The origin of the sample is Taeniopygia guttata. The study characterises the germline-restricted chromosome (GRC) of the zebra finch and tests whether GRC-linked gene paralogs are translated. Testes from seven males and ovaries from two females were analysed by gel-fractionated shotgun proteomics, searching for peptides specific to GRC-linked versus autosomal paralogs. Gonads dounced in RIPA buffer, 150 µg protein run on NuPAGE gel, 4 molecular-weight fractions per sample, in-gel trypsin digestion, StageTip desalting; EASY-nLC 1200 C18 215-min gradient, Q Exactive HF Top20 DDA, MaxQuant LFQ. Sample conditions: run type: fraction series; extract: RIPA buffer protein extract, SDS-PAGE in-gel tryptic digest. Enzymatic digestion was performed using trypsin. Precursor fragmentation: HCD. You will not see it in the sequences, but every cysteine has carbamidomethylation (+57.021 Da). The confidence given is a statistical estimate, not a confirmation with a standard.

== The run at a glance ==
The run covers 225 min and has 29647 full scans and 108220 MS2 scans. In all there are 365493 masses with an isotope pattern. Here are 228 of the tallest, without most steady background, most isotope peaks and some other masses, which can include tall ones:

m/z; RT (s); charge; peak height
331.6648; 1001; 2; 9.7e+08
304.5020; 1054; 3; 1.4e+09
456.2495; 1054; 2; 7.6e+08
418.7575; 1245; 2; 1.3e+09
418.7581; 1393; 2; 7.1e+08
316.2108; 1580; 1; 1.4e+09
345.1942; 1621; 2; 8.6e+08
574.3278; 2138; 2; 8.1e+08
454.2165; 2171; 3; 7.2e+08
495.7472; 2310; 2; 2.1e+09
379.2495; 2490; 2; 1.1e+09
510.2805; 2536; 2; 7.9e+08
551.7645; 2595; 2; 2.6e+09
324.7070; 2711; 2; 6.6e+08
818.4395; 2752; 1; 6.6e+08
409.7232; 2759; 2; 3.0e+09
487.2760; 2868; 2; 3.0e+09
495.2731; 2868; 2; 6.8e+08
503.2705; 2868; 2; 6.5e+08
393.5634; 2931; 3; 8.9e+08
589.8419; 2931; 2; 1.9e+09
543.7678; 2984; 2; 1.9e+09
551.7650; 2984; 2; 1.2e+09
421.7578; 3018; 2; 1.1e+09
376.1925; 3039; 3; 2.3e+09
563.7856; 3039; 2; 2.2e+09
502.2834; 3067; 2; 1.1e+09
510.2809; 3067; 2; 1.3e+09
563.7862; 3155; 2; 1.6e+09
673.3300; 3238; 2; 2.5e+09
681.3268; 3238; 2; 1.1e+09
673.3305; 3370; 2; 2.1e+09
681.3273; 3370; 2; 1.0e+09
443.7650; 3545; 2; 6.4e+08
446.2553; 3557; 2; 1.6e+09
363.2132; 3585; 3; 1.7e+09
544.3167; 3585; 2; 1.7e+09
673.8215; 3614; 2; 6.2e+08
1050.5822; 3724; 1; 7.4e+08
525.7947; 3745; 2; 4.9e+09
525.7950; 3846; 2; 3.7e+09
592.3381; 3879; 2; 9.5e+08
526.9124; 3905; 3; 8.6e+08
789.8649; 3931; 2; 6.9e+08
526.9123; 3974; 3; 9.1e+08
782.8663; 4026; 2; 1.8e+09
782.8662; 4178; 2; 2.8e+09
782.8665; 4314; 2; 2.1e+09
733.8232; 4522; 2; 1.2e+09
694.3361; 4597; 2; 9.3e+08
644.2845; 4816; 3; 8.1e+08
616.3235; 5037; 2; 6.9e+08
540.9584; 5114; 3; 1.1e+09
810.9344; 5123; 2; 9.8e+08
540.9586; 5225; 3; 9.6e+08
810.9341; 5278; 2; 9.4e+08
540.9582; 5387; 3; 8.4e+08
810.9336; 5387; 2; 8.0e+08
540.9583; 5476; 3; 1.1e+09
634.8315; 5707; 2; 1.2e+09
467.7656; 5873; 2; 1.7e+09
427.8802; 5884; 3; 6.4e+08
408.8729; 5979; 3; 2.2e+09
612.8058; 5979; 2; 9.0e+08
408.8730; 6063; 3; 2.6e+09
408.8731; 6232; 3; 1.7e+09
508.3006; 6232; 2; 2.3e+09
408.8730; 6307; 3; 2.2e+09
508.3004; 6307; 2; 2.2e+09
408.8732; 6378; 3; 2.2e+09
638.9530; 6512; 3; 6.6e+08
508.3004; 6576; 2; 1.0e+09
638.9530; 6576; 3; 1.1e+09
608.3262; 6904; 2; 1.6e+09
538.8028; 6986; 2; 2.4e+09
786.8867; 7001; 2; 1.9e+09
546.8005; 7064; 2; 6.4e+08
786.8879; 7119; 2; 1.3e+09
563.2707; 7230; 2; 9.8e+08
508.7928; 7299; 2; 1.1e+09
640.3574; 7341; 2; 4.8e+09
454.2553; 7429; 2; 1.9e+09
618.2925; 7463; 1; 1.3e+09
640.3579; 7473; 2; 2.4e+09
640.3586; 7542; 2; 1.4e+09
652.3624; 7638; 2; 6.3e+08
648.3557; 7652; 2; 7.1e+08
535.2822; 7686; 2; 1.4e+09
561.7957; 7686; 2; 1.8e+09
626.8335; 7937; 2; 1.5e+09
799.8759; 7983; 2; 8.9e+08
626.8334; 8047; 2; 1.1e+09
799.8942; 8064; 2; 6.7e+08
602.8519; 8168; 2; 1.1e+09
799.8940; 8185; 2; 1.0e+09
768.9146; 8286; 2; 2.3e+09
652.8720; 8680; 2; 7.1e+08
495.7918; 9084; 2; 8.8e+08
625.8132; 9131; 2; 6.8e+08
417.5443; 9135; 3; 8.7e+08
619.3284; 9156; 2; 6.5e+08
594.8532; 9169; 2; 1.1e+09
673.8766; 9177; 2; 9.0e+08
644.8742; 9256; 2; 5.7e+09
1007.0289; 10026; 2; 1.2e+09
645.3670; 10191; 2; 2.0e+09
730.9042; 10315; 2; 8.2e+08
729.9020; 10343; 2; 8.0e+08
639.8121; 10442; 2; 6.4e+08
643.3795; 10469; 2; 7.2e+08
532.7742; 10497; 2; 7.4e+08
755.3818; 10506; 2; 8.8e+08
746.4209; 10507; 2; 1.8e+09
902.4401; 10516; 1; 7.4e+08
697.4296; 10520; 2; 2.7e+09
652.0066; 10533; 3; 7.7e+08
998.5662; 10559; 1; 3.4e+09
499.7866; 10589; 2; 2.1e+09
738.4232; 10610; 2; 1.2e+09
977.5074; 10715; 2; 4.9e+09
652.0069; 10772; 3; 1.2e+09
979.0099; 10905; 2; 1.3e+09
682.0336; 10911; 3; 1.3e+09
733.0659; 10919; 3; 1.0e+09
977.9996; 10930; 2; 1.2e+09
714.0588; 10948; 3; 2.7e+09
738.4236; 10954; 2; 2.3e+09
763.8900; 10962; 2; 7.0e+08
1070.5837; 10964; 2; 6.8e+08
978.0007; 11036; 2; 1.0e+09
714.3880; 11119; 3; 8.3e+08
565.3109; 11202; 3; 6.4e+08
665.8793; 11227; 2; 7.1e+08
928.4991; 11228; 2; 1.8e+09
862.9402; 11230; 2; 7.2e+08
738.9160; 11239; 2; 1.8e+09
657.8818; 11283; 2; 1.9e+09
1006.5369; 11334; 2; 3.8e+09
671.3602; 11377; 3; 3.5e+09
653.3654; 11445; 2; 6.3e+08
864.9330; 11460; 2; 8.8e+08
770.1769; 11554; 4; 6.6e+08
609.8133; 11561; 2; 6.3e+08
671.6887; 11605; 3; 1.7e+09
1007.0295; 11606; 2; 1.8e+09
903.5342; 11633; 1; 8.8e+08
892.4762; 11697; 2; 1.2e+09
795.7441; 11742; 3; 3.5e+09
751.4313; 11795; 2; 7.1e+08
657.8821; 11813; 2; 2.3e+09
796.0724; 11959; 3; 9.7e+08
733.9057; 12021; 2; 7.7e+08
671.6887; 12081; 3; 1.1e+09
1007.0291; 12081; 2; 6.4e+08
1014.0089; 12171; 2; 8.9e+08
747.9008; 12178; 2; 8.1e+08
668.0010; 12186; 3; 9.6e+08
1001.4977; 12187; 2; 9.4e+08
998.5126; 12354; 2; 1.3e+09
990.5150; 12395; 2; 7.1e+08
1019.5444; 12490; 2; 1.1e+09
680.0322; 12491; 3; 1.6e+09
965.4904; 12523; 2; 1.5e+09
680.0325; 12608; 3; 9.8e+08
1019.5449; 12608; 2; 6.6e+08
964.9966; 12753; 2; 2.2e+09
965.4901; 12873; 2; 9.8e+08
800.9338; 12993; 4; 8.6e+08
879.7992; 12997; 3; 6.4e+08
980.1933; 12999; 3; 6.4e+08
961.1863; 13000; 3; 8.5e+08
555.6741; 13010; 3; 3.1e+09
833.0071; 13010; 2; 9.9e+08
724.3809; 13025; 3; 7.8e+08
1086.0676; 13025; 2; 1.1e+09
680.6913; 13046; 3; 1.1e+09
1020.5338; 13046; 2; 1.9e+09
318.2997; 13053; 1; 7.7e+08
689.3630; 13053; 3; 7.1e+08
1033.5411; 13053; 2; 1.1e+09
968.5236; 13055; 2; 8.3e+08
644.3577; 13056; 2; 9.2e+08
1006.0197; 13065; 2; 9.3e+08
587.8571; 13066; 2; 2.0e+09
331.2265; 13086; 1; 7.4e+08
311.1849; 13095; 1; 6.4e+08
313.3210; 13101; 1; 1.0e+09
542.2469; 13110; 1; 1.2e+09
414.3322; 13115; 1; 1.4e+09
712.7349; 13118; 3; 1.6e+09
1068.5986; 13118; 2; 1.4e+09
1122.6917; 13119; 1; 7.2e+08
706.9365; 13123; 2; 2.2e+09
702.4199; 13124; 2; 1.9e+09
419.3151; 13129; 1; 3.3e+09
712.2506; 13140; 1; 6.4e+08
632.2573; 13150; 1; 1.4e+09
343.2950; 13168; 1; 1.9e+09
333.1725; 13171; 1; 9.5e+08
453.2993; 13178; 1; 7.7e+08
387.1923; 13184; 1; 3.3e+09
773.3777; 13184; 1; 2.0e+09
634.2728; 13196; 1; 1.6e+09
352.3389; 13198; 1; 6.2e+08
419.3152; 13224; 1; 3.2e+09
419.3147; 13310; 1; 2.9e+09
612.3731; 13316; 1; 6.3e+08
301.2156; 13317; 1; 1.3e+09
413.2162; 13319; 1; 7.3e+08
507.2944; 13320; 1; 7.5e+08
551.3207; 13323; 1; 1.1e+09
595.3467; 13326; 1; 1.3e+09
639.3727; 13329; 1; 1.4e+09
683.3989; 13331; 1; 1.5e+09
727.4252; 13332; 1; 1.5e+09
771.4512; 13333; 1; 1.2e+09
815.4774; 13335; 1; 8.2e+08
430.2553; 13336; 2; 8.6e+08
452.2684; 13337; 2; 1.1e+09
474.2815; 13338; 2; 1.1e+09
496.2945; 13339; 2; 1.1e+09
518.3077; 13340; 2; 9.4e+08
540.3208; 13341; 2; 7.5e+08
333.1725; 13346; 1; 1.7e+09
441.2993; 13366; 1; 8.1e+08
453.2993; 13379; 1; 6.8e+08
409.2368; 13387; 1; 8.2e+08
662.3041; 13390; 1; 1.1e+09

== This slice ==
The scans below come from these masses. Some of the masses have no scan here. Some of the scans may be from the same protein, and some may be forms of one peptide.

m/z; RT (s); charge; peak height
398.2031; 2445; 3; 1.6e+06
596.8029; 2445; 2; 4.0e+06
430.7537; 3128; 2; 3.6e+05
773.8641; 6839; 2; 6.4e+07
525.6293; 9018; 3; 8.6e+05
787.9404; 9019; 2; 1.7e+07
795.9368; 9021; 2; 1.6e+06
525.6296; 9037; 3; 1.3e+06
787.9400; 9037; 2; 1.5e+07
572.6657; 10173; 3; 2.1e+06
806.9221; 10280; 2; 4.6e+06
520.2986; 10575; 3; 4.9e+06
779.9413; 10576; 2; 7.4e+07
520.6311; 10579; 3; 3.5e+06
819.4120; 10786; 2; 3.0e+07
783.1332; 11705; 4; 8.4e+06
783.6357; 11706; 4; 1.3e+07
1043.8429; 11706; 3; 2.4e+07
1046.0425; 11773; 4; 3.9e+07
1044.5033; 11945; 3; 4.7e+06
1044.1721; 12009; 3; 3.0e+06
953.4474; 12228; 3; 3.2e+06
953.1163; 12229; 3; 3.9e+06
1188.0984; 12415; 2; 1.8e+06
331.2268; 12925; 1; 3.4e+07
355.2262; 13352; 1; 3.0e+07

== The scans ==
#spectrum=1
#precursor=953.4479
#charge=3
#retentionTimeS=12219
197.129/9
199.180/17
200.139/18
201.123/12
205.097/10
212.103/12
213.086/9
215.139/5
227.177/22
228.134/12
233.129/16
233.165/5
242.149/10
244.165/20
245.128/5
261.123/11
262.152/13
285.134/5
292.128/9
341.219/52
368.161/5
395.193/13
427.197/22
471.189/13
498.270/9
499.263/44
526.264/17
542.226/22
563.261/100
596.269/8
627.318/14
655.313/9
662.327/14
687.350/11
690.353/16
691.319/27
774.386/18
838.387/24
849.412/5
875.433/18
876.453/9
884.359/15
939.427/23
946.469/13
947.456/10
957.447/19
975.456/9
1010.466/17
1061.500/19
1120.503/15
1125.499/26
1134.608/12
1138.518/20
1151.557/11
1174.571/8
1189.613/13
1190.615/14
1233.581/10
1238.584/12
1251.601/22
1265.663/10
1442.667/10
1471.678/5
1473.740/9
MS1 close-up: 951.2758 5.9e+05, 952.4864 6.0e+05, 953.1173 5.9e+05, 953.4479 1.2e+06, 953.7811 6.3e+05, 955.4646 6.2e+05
Annotated peaks: y2+ 262.15, y3++ 205.10, y5+ 563.26, y6+ 691.32, y7+ 838.39, y8+ 939.43, y9+ 1010.47, y10+ 1125.50, y11+ 1238.58, y13+ 1442.67, b11+ 975.46, b12+ 1138.52, b13+ 1251.60, b15+ 1471.68, y5-CH4SO+ 499.26, y6-CH4SO+ 627.32, y7-CH4SO+ 774.39, y8-CH4SO+ 875.43, y9-CH4SO+ 946.47, y10-CH4SO+ 1061.50, b4-NH3+ 427.20, b5-NH3+ 526.26, b11-H2O+ 957.45, b12-H2O+ 1120.50, b13-H2O+ 1233.58, a11+ 947.46, int. AVG 228.13, int. PF 245.13, int. YGF 368.16
Shortlist:
1. QPFAVGGSGSSYIYGFLDATFQPGM(ox)SR picked at isotope +2 (weak, 60%)
2. QPFAVGGSGSSYIYGFLDATFQP(ox)GMSR picked at isotope +2 (weak, 40%)
Positional isomers that this scan does not fully resolve.
Source protein: Proteasome subunit beta (PSMB6, H0ZW29)

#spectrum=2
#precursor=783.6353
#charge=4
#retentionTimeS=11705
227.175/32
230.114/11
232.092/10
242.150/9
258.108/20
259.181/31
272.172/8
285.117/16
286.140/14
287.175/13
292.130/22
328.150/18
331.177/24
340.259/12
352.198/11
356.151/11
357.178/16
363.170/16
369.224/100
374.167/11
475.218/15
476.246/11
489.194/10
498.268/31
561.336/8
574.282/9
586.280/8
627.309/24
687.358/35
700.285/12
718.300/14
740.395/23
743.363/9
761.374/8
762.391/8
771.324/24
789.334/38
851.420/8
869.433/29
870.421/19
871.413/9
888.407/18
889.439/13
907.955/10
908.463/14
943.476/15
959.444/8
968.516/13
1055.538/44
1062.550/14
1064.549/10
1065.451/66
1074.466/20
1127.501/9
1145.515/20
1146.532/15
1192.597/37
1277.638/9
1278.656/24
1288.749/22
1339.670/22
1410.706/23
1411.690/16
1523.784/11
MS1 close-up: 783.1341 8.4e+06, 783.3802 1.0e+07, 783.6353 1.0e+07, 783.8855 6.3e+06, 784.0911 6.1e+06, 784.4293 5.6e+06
Annotated peaks: y2+ 272.17, y3+ 369.22, y4+ 498.27, y5+ 627.31, y6+ 740.40, y7+ 869.43, y9+ 1055.54, y10+ 1192.60, y11+ 1339.67, y12+ 1410.71, y13+ 1523.78, y13++ 762.39, y15++ 907.96, y16++ 943.48, y29++++ 761.37, b3+ 232.09, b5+ 374.17, b6+ 489.19, b8+ 718.30, b9+ 789.33, b10+ 888.41, b11+ 959.44, b12+ 1074.47, b13+ 1145.52, y3-NH3+ 352.20, y7-H2O+ 851.42, y8-NH3++ 476.25, b4-H2O+ 285.12, b8-H2O+ 700.29, b9-H2O+ 771.32, b13-H2O+ 1127.50, int. TQ 230.11, int. QL 242.15, int. AAD 258.11, int. VAD 286.14, int. YQ 292.13, int. AVAD 357.18, y15++ M+1 908.46
Shortlist:
1. SGSAADTQAVADAVAYQLAFHSVELEEPPR picked at isotope +2 (very strong, 99%)
Source protein: Proteasome subunit beta (PSMB6, H0ZW29)

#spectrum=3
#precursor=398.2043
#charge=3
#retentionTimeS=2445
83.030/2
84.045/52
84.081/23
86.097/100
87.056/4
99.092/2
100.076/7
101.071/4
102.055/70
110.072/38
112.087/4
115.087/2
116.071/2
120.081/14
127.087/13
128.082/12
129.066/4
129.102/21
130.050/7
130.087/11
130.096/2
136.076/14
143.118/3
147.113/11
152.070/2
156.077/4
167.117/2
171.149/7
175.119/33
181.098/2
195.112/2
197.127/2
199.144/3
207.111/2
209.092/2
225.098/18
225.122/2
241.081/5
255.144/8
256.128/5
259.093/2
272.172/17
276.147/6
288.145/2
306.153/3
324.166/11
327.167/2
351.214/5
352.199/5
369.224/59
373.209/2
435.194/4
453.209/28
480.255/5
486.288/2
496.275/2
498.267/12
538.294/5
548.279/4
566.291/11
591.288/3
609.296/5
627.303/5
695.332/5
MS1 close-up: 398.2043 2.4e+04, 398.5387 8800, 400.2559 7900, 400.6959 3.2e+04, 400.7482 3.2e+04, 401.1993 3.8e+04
Annotated peaks: y1+ 175.12, y2+ 272.17, y3+ 369.22, y4+ 498.27, y5+ 627.30, b2+ 225.10, b3+ 324.17, b4+ 453.21, b5+ 566.29, b6+ 695.33, y2-NH3+ 255.14, y3-H2O+ 351.21, y3-NH3+ 352.20, y4-H2O+ 480.26, y5-H2O+ 609.30, b3-H2O+ 306.15, b4-H2O+ 435.19, b5-H2O+ 548.28, a5+ 538.29, int. PP-CO 167.12, int. PP 195.11, int. EE-H2O 241.08, int. EE 259.09, immonium E-H2O 84.05, immonium L/I 86.10, immonium E 102.06, immonium H 110.07, immonium R-NH3 112.09
Shortlist:
1. HSVELEEPPR (very strong, 99%)
Source protein: Proteasome subunit beta (PSMB6, H0ZW29)

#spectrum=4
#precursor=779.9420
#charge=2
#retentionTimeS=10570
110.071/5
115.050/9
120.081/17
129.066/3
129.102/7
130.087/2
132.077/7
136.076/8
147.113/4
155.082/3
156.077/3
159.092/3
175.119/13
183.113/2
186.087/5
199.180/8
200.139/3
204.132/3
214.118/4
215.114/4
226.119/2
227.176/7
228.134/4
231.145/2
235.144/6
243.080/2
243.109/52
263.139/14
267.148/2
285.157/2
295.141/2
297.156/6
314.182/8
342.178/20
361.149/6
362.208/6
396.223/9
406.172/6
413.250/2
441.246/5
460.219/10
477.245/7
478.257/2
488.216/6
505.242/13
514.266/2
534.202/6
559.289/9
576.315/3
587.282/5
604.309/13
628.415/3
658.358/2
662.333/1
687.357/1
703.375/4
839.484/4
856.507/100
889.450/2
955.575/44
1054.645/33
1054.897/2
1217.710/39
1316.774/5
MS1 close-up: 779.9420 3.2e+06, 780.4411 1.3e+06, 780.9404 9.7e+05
Annotated peaks: y1+ 175.12, y6+ 628.42, y8+ 856.51, y9+ 955.58, y10+ 1054.65, y11+ 1217.71, y12+ 1316.77, b2+ 115.05, b3+ 243.11, b4+ 342.18, b5+ 505.24, b6+ 604.31, b7+ 703.38, y8-NH3+ 839.48, b5-NH3+ 488.22, b6-NH3+ 587.28, a3+ 215.11, a4+ 314.18, a5+ 477.25, a6+ 576.32, int. GQ 186.09, int. LL-CO 199.18, int. QV-CO 200.14, int. LL 227.18, int. QV 228.13, int. VY-CO 235.14, int. VY 263.14, int. GQV 285.16, int. VYV 362.21, immonium Y 136.08
Shortlist:
1. GGQVYVVPMGGLLLR (very strong, 99%)
Source protein: Proteasome subunit beta (PSMB6, H0ZW29)

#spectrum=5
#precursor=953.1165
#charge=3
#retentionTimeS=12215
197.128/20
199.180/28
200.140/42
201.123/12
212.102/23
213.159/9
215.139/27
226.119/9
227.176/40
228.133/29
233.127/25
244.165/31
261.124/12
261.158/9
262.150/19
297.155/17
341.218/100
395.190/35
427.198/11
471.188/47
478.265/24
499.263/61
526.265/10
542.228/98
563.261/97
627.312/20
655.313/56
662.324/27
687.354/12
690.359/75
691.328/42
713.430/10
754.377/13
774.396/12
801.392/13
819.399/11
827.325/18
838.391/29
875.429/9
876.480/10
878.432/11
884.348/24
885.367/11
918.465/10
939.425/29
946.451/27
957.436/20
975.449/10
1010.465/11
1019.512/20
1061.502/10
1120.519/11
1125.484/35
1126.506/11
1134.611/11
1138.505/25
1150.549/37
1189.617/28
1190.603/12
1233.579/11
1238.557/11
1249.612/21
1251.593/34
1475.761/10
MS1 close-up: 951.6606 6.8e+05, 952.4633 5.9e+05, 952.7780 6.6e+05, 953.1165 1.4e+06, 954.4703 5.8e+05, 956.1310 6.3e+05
Annotated peaks: y2+ 262.15, y5+ 563.26, y6+ 691.33, y7+ 838.39, y8+ 939.43, y9+ 1010.47, y10+ 1125.48, b2+ 226.12, b9+ 801.39, b11+ 975.45, b12+ 1138.51, b13+ 1251.59, y5-CH4SO+ 499.26, y8-CH4SO+ 875.43, y10-CH4SO+ 1061.50, b4-NH3+ 427.20, b5-NH3+ 526.27, b11-H2O+ 957.44, b12-H2O+ 1120.52, b13-H2O+ 1233.58, int. AVG 228.13
Shortlist:
1. QPFAVGGSGSSYIYGFLDATFQPGM(ox)SR picked at isotope +1 (weak, 55%)
2. QPFAVGGSGSSYIYGFLDATFQP(ox)GMSR picked at isotope +1 (very weak, 35%)
Positional isomers that this scan does not fully resolve.
Source protein: Proteasome subunit beta (PSMB6, H0ZW29)

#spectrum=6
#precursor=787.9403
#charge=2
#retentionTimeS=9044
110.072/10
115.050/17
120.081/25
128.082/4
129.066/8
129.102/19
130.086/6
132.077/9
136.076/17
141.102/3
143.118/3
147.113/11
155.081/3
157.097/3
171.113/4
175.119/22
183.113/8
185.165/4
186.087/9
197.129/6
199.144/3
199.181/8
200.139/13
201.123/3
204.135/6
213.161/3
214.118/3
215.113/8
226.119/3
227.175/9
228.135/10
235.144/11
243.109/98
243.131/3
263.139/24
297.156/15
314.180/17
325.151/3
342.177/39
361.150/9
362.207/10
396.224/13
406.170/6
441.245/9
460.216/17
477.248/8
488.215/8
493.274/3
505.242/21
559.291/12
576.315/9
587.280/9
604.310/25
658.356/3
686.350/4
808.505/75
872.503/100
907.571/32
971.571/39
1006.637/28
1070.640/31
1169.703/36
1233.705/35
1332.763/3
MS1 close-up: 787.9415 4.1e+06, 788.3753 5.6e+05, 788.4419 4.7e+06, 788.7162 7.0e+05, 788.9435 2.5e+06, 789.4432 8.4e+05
Relative to scan 4, the neutral mass is about 16.00 Da heavier. Shared peaks include that scan's b2+, b3+, b4+, b5+, b6+ and y1+. Moved by the same mass: that scan's y8+ to 872.50, y9+ to 971.57, y10+ to 1070.64, y11+ to 1233.71, y12+ to 1332.76.
Annotated peaks: y1+ 175.12, y8+ 872.50, y9+ 971.57, y10+ 1070.64, y11+ 1233.71, y12+ 1332.76, b2+ 115.05, b3+ 243.11, b4+ 342.18, b5+ 505.24, b6+ 604.31, y8-CH4SO+ 808.51, y9-CH4SO+ 907.57, y10-CH4SO+ 1006.64, y11-CH4SO+ 1169.70, b4-NH3+ 325.15, b5-NH3+ 488.22, b6-NH3+ 587.28, b7-NH3+ 686.35, a3+ 215.11, a4+ 314.18, a5+ 477.25, a6+ 576.32, int. GL-CO 143.12, int. GL 171.11, int. GQ 186.09, int. VP 197.13, int. VV 199.14, int. LL-CO 199.18, int. QV-CO 200.14, int. LL 227.18, int. QV 228.14, int. VY-CO 235.14, int. VY 263.14, int. VYV 362.21, immonium Y 136.08
Shortlist:
1. GGQVYVVPM(ox)GGLLLR (very strong, 99%)
Source protein: Proteasome subunit beta (PSMB6, H0ZW29)

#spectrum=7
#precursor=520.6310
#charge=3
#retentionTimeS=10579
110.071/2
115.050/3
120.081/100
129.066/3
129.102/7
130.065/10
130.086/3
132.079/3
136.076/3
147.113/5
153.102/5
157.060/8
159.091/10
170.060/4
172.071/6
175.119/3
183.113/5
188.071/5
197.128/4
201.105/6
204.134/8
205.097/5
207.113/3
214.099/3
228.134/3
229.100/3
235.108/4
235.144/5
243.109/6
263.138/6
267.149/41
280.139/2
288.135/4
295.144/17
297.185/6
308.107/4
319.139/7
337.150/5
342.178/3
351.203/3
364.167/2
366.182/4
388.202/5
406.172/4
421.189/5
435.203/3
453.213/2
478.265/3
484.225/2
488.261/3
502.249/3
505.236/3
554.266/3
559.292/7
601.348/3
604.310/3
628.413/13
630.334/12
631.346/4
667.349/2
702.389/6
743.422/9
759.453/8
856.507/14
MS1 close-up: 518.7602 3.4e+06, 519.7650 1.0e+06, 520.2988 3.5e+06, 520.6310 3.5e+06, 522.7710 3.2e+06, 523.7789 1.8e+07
Annotated peaks: y1+ 175.12, y6+ 628.41, y7+ 759.45, y8+ 856.51, b2+ 115.05, b3+ 243.11, b4+ 342.18, b5+ 505.24, b6+ 604.31, immonium Y 136.08
Shortlist:
1. GGQVYVVPMGGLLLR picked at isotope +1 (strong, 90%)
Source protein: Proteasome subunit beta (PSMB6, H0ZW29)

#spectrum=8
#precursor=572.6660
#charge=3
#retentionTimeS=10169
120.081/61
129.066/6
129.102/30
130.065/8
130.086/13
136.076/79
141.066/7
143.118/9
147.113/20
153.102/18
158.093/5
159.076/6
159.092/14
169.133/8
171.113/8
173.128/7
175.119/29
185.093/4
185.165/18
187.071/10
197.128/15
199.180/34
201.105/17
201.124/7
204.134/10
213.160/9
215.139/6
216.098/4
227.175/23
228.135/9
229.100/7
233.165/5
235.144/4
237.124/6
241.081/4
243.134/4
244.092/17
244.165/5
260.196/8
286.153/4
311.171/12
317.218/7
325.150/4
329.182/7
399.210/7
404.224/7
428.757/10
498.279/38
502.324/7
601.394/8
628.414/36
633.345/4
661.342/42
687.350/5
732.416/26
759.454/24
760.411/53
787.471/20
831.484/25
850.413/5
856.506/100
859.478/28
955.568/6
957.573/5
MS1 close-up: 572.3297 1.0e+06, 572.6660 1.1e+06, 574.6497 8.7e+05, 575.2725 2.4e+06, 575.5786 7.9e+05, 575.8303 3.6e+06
Annotated peaks: y1+ 175.12, y6+ 628.41, y7+ 759.45, y8+ 856.51, y8++ 428.76, y9+ 955.57, b4+ 399.21, b5+ 498.28, b6+ 661.34, b7+ 760.41, b8+ 859.48, y1-NH3+ 158.09, a6+ 633.35, a7+ 732.42, a8+ 831.48, int. GL-CO 143.12, int. VP-CO 169.13, int. GL 171.11, int. VP 197.13, int. LL-CO 199.18, int. PM-CO 201.11, int. LL 227.18, int. QV 228.14, int. PM 229.10, immonium Y 136.08
Shortlist:
1. RGGQVYVVPMGGLLLR picked at isotope +1 (very strong, 99%)
Source protein: Proteasome subunit beta (PSMB6, H0ZW29)

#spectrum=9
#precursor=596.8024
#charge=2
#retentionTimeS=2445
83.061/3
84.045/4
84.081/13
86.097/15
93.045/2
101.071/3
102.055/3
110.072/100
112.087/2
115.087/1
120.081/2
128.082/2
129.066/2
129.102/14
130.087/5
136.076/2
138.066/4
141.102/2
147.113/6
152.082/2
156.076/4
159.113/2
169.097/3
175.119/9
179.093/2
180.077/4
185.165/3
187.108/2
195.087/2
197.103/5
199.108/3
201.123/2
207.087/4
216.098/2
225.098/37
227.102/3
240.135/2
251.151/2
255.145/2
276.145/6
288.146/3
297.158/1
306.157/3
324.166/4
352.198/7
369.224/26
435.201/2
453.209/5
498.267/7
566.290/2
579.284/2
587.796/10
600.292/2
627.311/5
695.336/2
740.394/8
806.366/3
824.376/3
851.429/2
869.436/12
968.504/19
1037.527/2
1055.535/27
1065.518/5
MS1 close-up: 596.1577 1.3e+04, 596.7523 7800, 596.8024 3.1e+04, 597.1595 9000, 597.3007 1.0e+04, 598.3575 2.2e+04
Same neutral mass as scan 3, at another charge and at about the same time. The peaks in common include that scan's b3+, b4+, b5+, b6+, y1+, y3+, y4+ and y5+.
Annotated peaks: y1+ 175.12, y3+ 369.22, y4+ 498.27, y5+ 627.31, y6+ 740.39, y7+ 869.44, y8+ 968.50, y9+ 1055.54, b2+ 225.10, b3+ 324.17, b4+ 453.21, b5+ 566.29, b6+ 695.34, b7+ 824.38, y2-NH3+ 255.15, y3-NH3+ 352.20, y7-H2O+ 851.43, y9-H2O+ 1037.53, b2-H2O+ 207.09, b3-H2O+ 306.16, b4-H2O+ 435.20, b7-H2O+ 806.37, a2+ 197.10, precursor-H2O++ 587.80, int. SV-CO 159.11, int. SV-H2O 169.10, int. SV 187.11, int. EP-CO 199.11, int. EP 227.10, immonium E-H2O 84.05, immonium L/I 86.10, immonium E 102.06, immonium H 110.07, immonium R-NH3 112.09
Shortlist:
1. HSVELEEPPR (very strong, 99%)
Source protein: Proteasome subunit beta (PSMB6, H0ZW29)

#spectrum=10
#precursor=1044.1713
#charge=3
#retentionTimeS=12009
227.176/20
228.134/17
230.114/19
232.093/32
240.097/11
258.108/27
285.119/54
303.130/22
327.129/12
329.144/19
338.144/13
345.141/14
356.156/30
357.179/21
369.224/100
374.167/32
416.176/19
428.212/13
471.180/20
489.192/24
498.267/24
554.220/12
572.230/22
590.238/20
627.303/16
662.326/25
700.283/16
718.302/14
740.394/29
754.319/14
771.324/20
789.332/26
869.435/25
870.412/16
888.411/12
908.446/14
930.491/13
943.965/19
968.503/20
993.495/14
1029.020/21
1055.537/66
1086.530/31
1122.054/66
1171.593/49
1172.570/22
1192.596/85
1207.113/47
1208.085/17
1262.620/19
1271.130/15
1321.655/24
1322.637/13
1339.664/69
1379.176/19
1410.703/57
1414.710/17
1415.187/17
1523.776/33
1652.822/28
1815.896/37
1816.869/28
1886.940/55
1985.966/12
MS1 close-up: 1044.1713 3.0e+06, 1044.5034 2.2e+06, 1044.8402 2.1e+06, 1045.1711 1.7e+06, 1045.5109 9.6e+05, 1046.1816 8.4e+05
Against scan 3, this peptide measures about 1937.90 Da heavier. The peaks in common include that scan's y3+, y4+ and y5+.
Annotated peaks: y3+ 369.22, y4+ 498.27, y5+ 627.30, y6+ 740.39, y7+ 869.44, y8+ 968.50, y9+ 1055.54, y10+ 1192.60, y11+ 1339.66, y12+ 1410.70, y13+ 1523.78, y14+ 1652.82, y15+ 1815.90, y15++ 908.45, y16+ 1886.94, y16++ 943.97, y17+ 1985.97, y17++ 993.50, y18++ 1029.02, y19++ 1086.53, y20++ 1122.05, y21++ 1171.59, y22++ 1207.11, y23++ 1271.13, y24++ 1321.66, y25++ 1379.18, y26++ 1414.71, b3+ 232.09, b4+ 303.13, b5+ 374.17, b6+ 489.19, b7+ 590.24, b8+ 718.30, b9+ 789.33, b10+ 888.41, y11-NH3+ 1322.64, y23-NH3++ 1262.62, b4-H2O+ 285.12, b5-H2O+ 356.16, b6-H2O+ 471.18, b7-H2O+ 572.23, b8-H2O+ 700.28, b9-H2O+ 771.32, int. TQ 230.11, int. AAD 258.11, int. DTQ-H2O 327.13, int. DTQ 345.14, int. AVAD 357.18, int. ADTQ 416.18
Shortlist:
1. SGSAADTQAVADAVAYQ(deam)LAFHSVELEEPPR (very strong, 99%)
Source protein: Proteasome subunit beta (PSMB6, H0ZW29)

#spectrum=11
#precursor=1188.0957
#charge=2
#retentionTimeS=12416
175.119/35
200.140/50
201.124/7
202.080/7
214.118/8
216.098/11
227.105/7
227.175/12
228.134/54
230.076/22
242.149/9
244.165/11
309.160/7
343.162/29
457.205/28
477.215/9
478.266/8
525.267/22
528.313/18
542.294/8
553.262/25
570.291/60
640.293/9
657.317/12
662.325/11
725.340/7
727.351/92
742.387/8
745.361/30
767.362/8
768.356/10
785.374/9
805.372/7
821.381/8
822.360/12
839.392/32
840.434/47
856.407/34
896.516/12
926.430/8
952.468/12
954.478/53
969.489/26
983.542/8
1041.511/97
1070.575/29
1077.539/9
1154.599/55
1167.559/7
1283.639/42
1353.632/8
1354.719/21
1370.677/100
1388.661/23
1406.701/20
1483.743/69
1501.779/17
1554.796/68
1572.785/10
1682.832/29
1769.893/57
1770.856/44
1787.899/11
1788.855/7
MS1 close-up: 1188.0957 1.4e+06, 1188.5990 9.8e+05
Annotated peaks: nothing assigned
Shortlist: unidentified

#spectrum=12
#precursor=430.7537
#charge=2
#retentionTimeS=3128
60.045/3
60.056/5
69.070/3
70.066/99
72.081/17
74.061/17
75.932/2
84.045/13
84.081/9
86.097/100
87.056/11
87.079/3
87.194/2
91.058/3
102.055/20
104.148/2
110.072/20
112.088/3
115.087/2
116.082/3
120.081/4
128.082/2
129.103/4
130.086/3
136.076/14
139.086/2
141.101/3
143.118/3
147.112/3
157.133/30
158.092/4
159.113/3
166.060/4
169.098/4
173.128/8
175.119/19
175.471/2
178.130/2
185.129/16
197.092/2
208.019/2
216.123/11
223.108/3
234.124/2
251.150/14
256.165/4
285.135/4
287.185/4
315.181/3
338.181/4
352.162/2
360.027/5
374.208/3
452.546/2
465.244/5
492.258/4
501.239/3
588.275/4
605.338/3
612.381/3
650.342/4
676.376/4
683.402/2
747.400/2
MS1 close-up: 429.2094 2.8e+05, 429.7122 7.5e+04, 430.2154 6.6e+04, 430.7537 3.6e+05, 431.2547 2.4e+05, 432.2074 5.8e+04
Annotated peaks: y1+ 175.12, y4+ 492.26, y5+ 605.34, y6+ 676.38, b2+ 185.13, b3+ 256.17, y1-NH3+ 158.09, y6-CH4SO+ 612.38, a2+ 157.13, immonium V 72.08, immonium L/I 86.10, immonium R-NH3 112.09
Shortlist:
1. ALALAM(ox)VR (very weak, 30%)
Source protein: Proteasome subunit beta (PSMB6, H0ZW29), if the peptide is right

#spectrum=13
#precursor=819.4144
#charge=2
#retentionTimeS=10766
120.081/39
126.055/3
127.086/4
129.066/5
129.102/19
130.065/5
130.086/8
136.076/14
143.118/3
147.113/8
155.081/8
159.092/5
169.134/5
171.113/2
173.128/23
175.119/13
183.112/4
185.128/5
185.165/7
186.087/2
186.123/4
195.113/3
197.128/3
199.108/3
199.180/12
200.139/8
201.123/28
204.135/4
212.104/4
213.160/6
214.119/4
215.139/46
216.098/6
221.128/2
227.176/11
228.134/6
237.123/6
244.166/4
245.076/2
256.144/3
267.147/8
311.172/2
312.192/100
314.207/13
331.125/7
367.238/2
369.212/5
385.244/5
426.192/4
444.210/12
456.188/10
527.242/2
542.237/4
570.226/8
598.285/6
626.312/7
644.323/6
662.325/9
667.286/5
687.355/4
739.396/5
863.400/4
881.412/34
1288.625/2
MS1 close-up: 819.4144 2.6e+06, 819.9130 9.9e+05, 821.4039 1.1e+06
Annotated peaks: y2+ 215.14, y3+ 312.19, y4+ 369.21, y7+ 598.29, y9+ 881.41, b2+ 201.12, b3+ 314.21, b4+ 385.24, b7+ 644.32, y2-H2O+ 197.13, y9-H2O+ 863.40, b2-H2O+ 183.11, b4-H2O+ 367.24, b7-H2O+ 626.31, b8-H2O+ 739.40, a2+ 173.13, int. GP-CO 127.09, int. AG 129.07, int. GP 155.08, int. LA 185.13, int. VL-CO 185.17, int. PP 195.11, int. GGP 212.10, int. VL 213.16, int. AGS 216.10, int. AGSD 331.13, int. PWGD 456.19, int. PWGDGG 570.23, immonium W 159.09
Shortlist:
1. TVLAGSDLPWGDGGPPV (very strong, 99%)
Source protein: Proteasome subunit beta (PSMB6, H0ZW29)

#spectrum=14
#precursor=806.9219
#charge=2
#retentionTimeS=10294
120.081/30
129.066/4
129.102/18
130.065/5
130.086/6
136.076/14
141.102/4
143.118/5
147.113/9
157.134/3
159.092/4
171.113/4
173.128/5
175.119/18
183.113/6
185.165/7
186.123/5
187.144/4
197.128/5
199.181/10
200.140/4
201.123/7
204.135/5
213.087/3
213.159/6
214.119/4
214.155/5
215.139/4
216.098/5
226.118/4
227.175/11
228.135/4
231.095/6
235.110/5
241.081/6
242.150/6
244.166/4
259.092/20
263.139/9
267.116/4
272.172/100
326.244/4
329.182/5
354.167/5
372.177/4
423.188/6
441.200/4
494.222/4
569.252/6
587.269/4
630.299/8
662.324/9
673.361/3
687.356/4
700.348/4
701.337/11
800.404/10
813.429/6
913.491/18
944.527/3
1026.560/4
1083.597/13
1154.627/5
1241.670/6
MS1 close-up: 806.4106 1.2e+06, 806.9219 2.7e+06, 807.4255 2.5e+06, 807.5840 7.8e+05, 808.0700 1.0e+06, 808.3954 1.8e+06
Annotated peaks: y1+ 175.12, y2+ 272.17, y5+ 630.30, y6+ 701.34, y7+ 800.40, y8+ 913.49, y10+ 1083.60, y11+ 1154.63, y12+ 1241.67, b2+ 259.09, b3+ 372.18, b6+ 587.27, b7+ 700.35, b8+ 813.43, b2-H2O+ 241.08, b3-H2O+ 354.17, b4-H2O+ 441.20, b6-H2O+ 569.25, a2+ 231.10, int. AG 129.07, int. GI-CO 143.12, int. GI 171.11, int. LS-CO 173.13, int. LS-H2O 183.11, int. IV-CO 185.17, int. II-CO 199.18, int. LS 201.12, int. DP 213.09, int. IV 213.16, int. SAG 216.10, int. II 227.18, int. VAG 228.14, int. AGI 242.15, int. IIV 326.24, int. LSAG 329.18, immonium W 159.09
Shortlist:
1. EELSAGIIVAGWDPR (very strong, 99%)
Source protein: Proteasome subunit beta (PSMB6, H0ZW29)

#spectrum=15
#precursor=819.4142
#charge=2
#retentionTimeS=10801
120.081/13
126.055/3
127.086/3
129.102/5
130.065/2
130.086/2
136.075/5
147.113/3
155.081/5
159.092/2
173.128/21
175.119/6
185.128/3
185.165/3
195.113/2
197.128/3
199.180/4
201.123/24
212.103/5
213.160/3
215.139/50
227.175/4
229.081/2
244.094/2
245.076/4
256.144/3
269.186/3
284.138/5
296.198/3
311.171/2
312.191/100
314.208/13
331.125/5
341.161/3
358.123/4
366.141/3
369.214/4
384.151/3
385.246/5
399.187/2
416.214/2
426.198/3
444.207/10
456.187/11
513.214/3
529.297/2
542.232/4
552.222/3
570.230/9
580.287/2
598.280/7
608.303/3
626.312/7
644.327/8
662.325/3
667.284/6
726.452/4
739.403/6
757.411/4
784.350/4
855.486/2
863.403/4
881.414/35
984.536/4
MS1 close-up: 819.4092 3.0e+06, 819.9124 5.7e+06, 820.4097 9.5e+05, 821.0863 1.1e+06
The same precursor as scan 13. The peaks in common include scan 13's b3+, b4+, b7+, y2+, y3+, y4+, y7+ and y9+.
Annotated peaks: y2+ 215.14, y3+ 312.19, y4+ 369.21, y7+ 598.28, y9+ 881.41, b2+ 201.12, b3+ 314.21, b4+ 385.25, b6+ 529.30, b7+ 644.33, b8+ 757.41, y2-H2O+ 197.13, y9-H2O+ 863.40, b3-H2O+ 296.20, b7-H2O+ 626.31, b8-H2O+ 739.40, a2+ 173.13, int. GP-CO 127.09, int. GP 155.08, int. LA 185.13, int. VL-CO 185.17, int. PP 195.11, int. GGP 212.10, int. VL 213.16, int. PW-CO 256.14, int. PW 284.14, int. AGSD 331.13, int. PWG 341.16, int. PWGD 456.19, int. PWGDGG 570.23, immonium W 159.09
Shortlist:
1. TVLAGSDLPWGDGGPPV (very strong, 99%)
Source protein: Proteasome subunit beta (PSMB6, H0ZW29)

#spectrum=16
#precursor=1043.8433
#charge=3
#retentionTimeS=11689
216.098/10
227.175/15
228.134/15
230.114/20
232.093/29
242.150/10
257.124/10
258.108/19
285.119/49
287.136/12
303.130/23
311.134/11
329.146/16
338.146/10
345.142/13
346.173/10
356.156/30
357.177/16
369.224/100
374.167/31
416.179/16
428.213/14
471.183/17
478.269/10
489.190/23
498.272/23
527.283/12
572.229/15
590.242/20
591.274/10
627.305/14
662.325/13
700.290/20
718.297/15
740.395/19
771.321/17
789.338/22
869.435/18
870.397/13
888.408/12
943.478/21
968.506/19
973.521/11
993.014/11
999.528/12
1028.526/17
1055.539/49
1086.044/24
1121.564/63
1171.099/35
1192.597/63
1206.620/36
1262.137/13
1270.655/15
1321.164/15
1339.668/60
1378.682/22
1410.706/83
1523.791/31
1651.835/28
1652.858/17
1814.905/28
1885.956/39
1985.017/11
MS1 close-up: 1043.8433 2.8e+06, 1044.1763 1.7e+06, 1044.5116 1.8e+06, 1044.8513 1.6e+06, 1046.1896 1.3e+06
Relative to scan 10, this peptide measures about 0.98 Da lighter. Shared peaks include that scan's y6+, y7+, y8+, y9+, y10+, y11+, y12+ and y13+. Moved by the same mass, divided by the ion's charge: that scan's y14+ to 1651.84, y15+ to 1814.91, y16+ to 1885.96, y16++ to 943.48, y17+ to 1985.02.
Annotated peaks: y3+ 369.22, y4+ 498.27, y5+ 627.31, y6+ 740.40, y7+ 869.44, y8+ 968.51, y9+ 1055.54, y10+ 1192.60, y11+ 1339.67, y12+ 1410.71, y13+ 1523.79, y14+ 1651.84, y15+ 1814.91, y16+ 1885.96, y16++ 943.48, y17+ 1985.02, y17++ 993.01, y18++ 1028.53, y19++ 1086.04, y20++ 1121.56, y21++ 1171.10, y22++ 1206.62, y23++ 1270.66, y24++ 1321.16, y25++ 1378.68, b3+ 232.09, b4+ 303.13, b5+ 374.17, b6+ 489.19, b7+ 590.24, b8+ 718.30, b9+ 789.34, b10+ 888.41, y23-NH3++ 1262.14, b4-H2O+ 285.12, b5-H2O+ 356.16, b6-H2O+ 471.18, b7-H2O+ 572.23, b8-H2O+ 700.29, b9-H2O+ 771.32, b10-H2O+ 870.40, a5+ 346.17, int. GSA 216.10, int. TQ 230.11, int. QL 242.15, int. AAD 258.11, int. GSAA 287.14, int. DTQ 345.14, int. AVAD 357.18, int. ADTQ 416.18
Shortlist:
1. SGSAADTQAVADAVAYQLAFHSVELEEPPR (very strong, 99%)
Source protein: Proteasome subunit beta (PSMB6, H0ZW29)

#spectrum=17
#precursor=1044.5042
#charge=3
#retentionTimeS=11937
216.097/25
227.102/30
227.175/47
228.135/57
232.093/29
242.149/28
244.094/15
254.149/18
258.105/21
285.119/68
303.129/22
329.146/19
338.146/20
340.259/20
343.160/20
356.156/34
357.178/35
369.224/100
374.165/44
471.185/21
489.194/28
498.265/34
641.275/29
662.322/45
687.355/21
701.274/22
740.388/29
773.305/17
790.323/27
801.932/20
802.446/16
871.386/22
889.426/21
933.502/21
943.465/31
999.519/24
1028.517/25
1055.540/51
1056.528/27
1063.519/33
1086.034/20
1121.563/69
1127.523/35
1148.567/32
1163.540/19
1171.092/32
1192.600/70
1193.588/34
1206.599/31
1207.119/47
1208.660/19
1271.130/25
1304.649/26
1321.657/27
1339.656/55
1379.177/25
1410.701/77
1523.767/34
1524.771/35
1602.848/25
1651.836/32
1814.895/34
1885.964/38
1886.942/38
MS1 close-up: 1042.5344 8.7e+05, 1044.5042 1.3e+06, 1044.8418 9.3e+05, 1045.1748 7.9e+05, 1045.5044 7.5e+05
Annotated peaks: y3+ 369.22, y4+ 498.27, y6+ 740.39, y9+ 1055.54, y10+ 1192.60, y11+ 1339.66, y12+ 1410.70, y13+ 1523.77, y14+ 1651.84, y15+ 1814.90, y16+ 1885.96, y16++ 943.47, y18++ 1028.52, y19++ 1086.03, y20++ 1121.56, y21++ 1171.09, y22++ 1206.60, y23++ 1271.13, y24++ 1321.66, y25++ 1379.18, b3+ 232.09, b4+ 303.13, b5+ 374.17, b6+ 489.19, b9+ 790.32, b4-H2O+ 285.12, b5-H2O+ 356.16, b6-H2O+ 471.19, b8-H2O+ 701.27, b9-NH3+ 773.31, b10-H2O+ 871.39, int. GSA 216.10, int. EP 227.10, int. QL 242.15, int. AVAD 357.18, y13+ M+1 1524.77
Shortlist:
1. SGSAADTQ(deam)AVADAVAYQLAFHSVELEEPPR picked at isotope +1 (strong, 90%)
Source protein: Proteasome subunit beta (PSMB6, H0ZW29)

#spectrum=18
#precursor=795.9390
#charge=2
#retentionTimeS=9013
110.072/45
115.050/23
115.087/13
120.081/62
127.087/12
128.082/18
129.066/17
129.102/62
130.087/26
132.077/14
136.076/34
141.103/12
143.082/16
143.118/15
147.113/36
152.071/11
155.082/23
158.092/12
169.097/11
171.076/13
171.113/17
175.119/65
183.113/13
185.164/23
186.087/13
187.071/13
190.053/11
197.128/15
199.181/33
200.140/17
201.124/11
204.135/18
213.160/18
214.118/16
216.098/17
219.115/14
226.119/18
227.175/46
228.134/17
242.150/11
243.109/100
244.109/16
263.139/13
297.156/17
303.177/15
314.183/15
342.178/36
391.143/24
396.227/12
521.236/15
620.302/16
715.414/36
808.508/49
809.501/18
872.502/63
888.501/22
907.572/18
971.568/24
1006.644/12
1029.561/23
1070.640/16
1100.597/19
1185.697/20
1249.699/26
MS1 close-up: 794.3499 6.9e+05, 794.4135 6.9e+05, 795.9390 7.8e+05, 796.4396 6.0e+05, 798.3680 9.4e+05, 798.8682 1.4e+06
Annotated peaks: nothing assigned
Shortlist: unknown

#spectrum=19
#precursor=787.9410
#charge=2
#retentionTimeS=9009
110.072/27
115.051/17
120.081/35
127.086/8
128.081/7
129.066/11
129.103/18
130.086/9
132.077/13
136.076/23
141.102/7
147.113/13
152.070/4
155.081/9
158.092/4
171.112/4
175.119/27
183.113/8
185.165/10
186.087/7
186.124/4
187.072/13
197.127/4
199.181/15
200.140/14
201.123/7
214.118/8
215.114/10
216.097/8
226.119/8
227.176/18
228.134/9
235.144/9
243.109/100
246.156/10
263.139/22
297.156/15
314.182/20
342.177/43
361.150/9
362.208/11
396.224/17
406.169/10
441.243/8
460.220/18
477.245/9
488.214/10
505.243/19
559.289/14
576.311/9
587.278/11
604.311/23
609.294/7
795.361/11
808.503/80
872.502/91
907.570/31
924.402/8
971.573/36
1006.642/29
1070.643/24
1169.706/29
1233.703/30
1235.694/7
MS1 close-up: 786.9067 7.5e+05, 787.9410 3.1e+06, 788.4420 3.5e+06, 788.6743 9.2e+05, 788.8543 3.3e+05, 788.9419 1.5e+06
Same precursor as scan 6. The peaks in common include scan 6's b4+, b5+, b6+, y1+, y8+, y9+, y10+ and y11+.
Annotated peaks: y1+ 175.12, y8+ 872.50, y9+ 971.57, y10+ 1070.64, y11+ 1233.70, b2+ 115.05, b3+ 243.11, b4+ 342.18, b5+ 505.24, b6+ 604.31, y1-NH3+ 158.09, y8-CH4SO+ 808.50, y9-CH4SO+ 907.57, y10-CH4SO+ 1006.64, y11-CH4SO+ 1169.71, b5-NH3+ 488.21, b6-NH3+ 587.28, a3+ 215.11, a4+ 314.18, a5+ 477.25, int. GL 171.11, int. GQ 186.09, int. VP 197.13, int. LL-CO 199.18, int. QV-CO 200.14, int. LL 227.18, int. QV 228.13, int. VY-CO 235.14, int. VY 263.14, int. VYV 362.21, immonium Y 136.08
Shortlist:
1. GGQVYVVPM(ox)GGLLLR (very strong, 99%)
Source protein: Proteasome subunit beta (PSMB6, H0ZW29)

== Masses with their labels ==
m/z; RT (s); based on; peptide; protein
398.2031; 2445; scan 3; HSVELEEPPR; PSMB6
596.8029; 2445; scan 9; HSVELEEPPR; PSMB6
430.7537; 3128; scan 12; ALALAM(ox)VR (only a guess); PSMB6, if the peptide is right
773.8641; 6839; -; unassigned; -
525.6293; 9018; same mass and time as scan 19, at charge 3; GGQVYVVPM(ox)GGLLLR; PSMB6
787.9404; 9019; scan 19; GGQVYVVPM(ox)GGLLLR; PSMB6
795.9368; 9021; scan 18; unassigned; -
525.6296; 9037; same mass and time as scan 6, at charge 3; GGQVYVVPM(ox)GGLLLR; PSMB6
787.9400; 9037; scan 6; GGQVYVVPM(ox)GGLLLR; PSMB6
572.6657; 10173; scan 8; RGGQVYVVPMGGLLLR picked at isotope +1; PSMB6
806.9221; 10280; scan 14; EELSAGIIVAGWDPR; PSMB6
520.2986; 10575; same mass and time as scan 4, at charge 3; GGQVYVVPMGGLLLR; PSMB6
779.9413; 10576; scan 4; GGQVYVVPMGGLLLR; PSMB6
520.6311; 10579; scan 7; GGQVYVVPMGGLLLR picked at isotope +1; PSMB6
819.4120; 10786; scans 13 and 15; TVLAGSDLPWGDGGPPV; PSMB6
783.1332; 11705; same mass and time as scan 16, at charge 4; SGSAADTQAVADAVAYQLAFHSVELEEPPR; PSMB6
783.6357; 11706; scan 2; SGSAADTQAVADAVAYQLAFHSVELEEPPR picked at isotope +2; PSMB6
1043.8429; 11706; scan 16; SGSAADTQAVADAVAYQLAFHSVELEEPPR; PSMB6
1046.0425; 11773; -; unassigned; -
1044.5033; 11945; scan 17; SGSAADTQ(deam)AVADAVAYQLAFHSVELEEPPR picked at isotope +1; PSMB6
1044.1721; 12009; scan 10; SGSAADTQAVADAVAYQ(deam)LAFHSVELEEPPR; PSMB6
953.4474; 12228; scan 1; QPFAVGGSGSSYIYGFLDATFQPGM(ox)SR picked at isotope +2 (site uncertain); PSMB6
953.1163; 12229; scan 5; QPFAVGGSGSSYIYGFLDATFQPGM(ox)SR picked at isotope +1 (site uncertain); PSMB6
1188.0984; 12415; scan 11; unassigned; -
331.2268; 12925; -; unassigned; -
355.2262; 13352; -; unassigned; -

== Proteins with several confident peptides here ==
- Scans 1, 2, 3, 4, 5, 6, 7, 8, 9, 10, 13, 14, 15, 16, 17 and 19: 7 peptides of Proteasome subunit beta (PSMB6, H0ZW29). These scans cover residues 43-72, 89-146 and 184-200 of its 200 residues. Scan 12 may belong here too.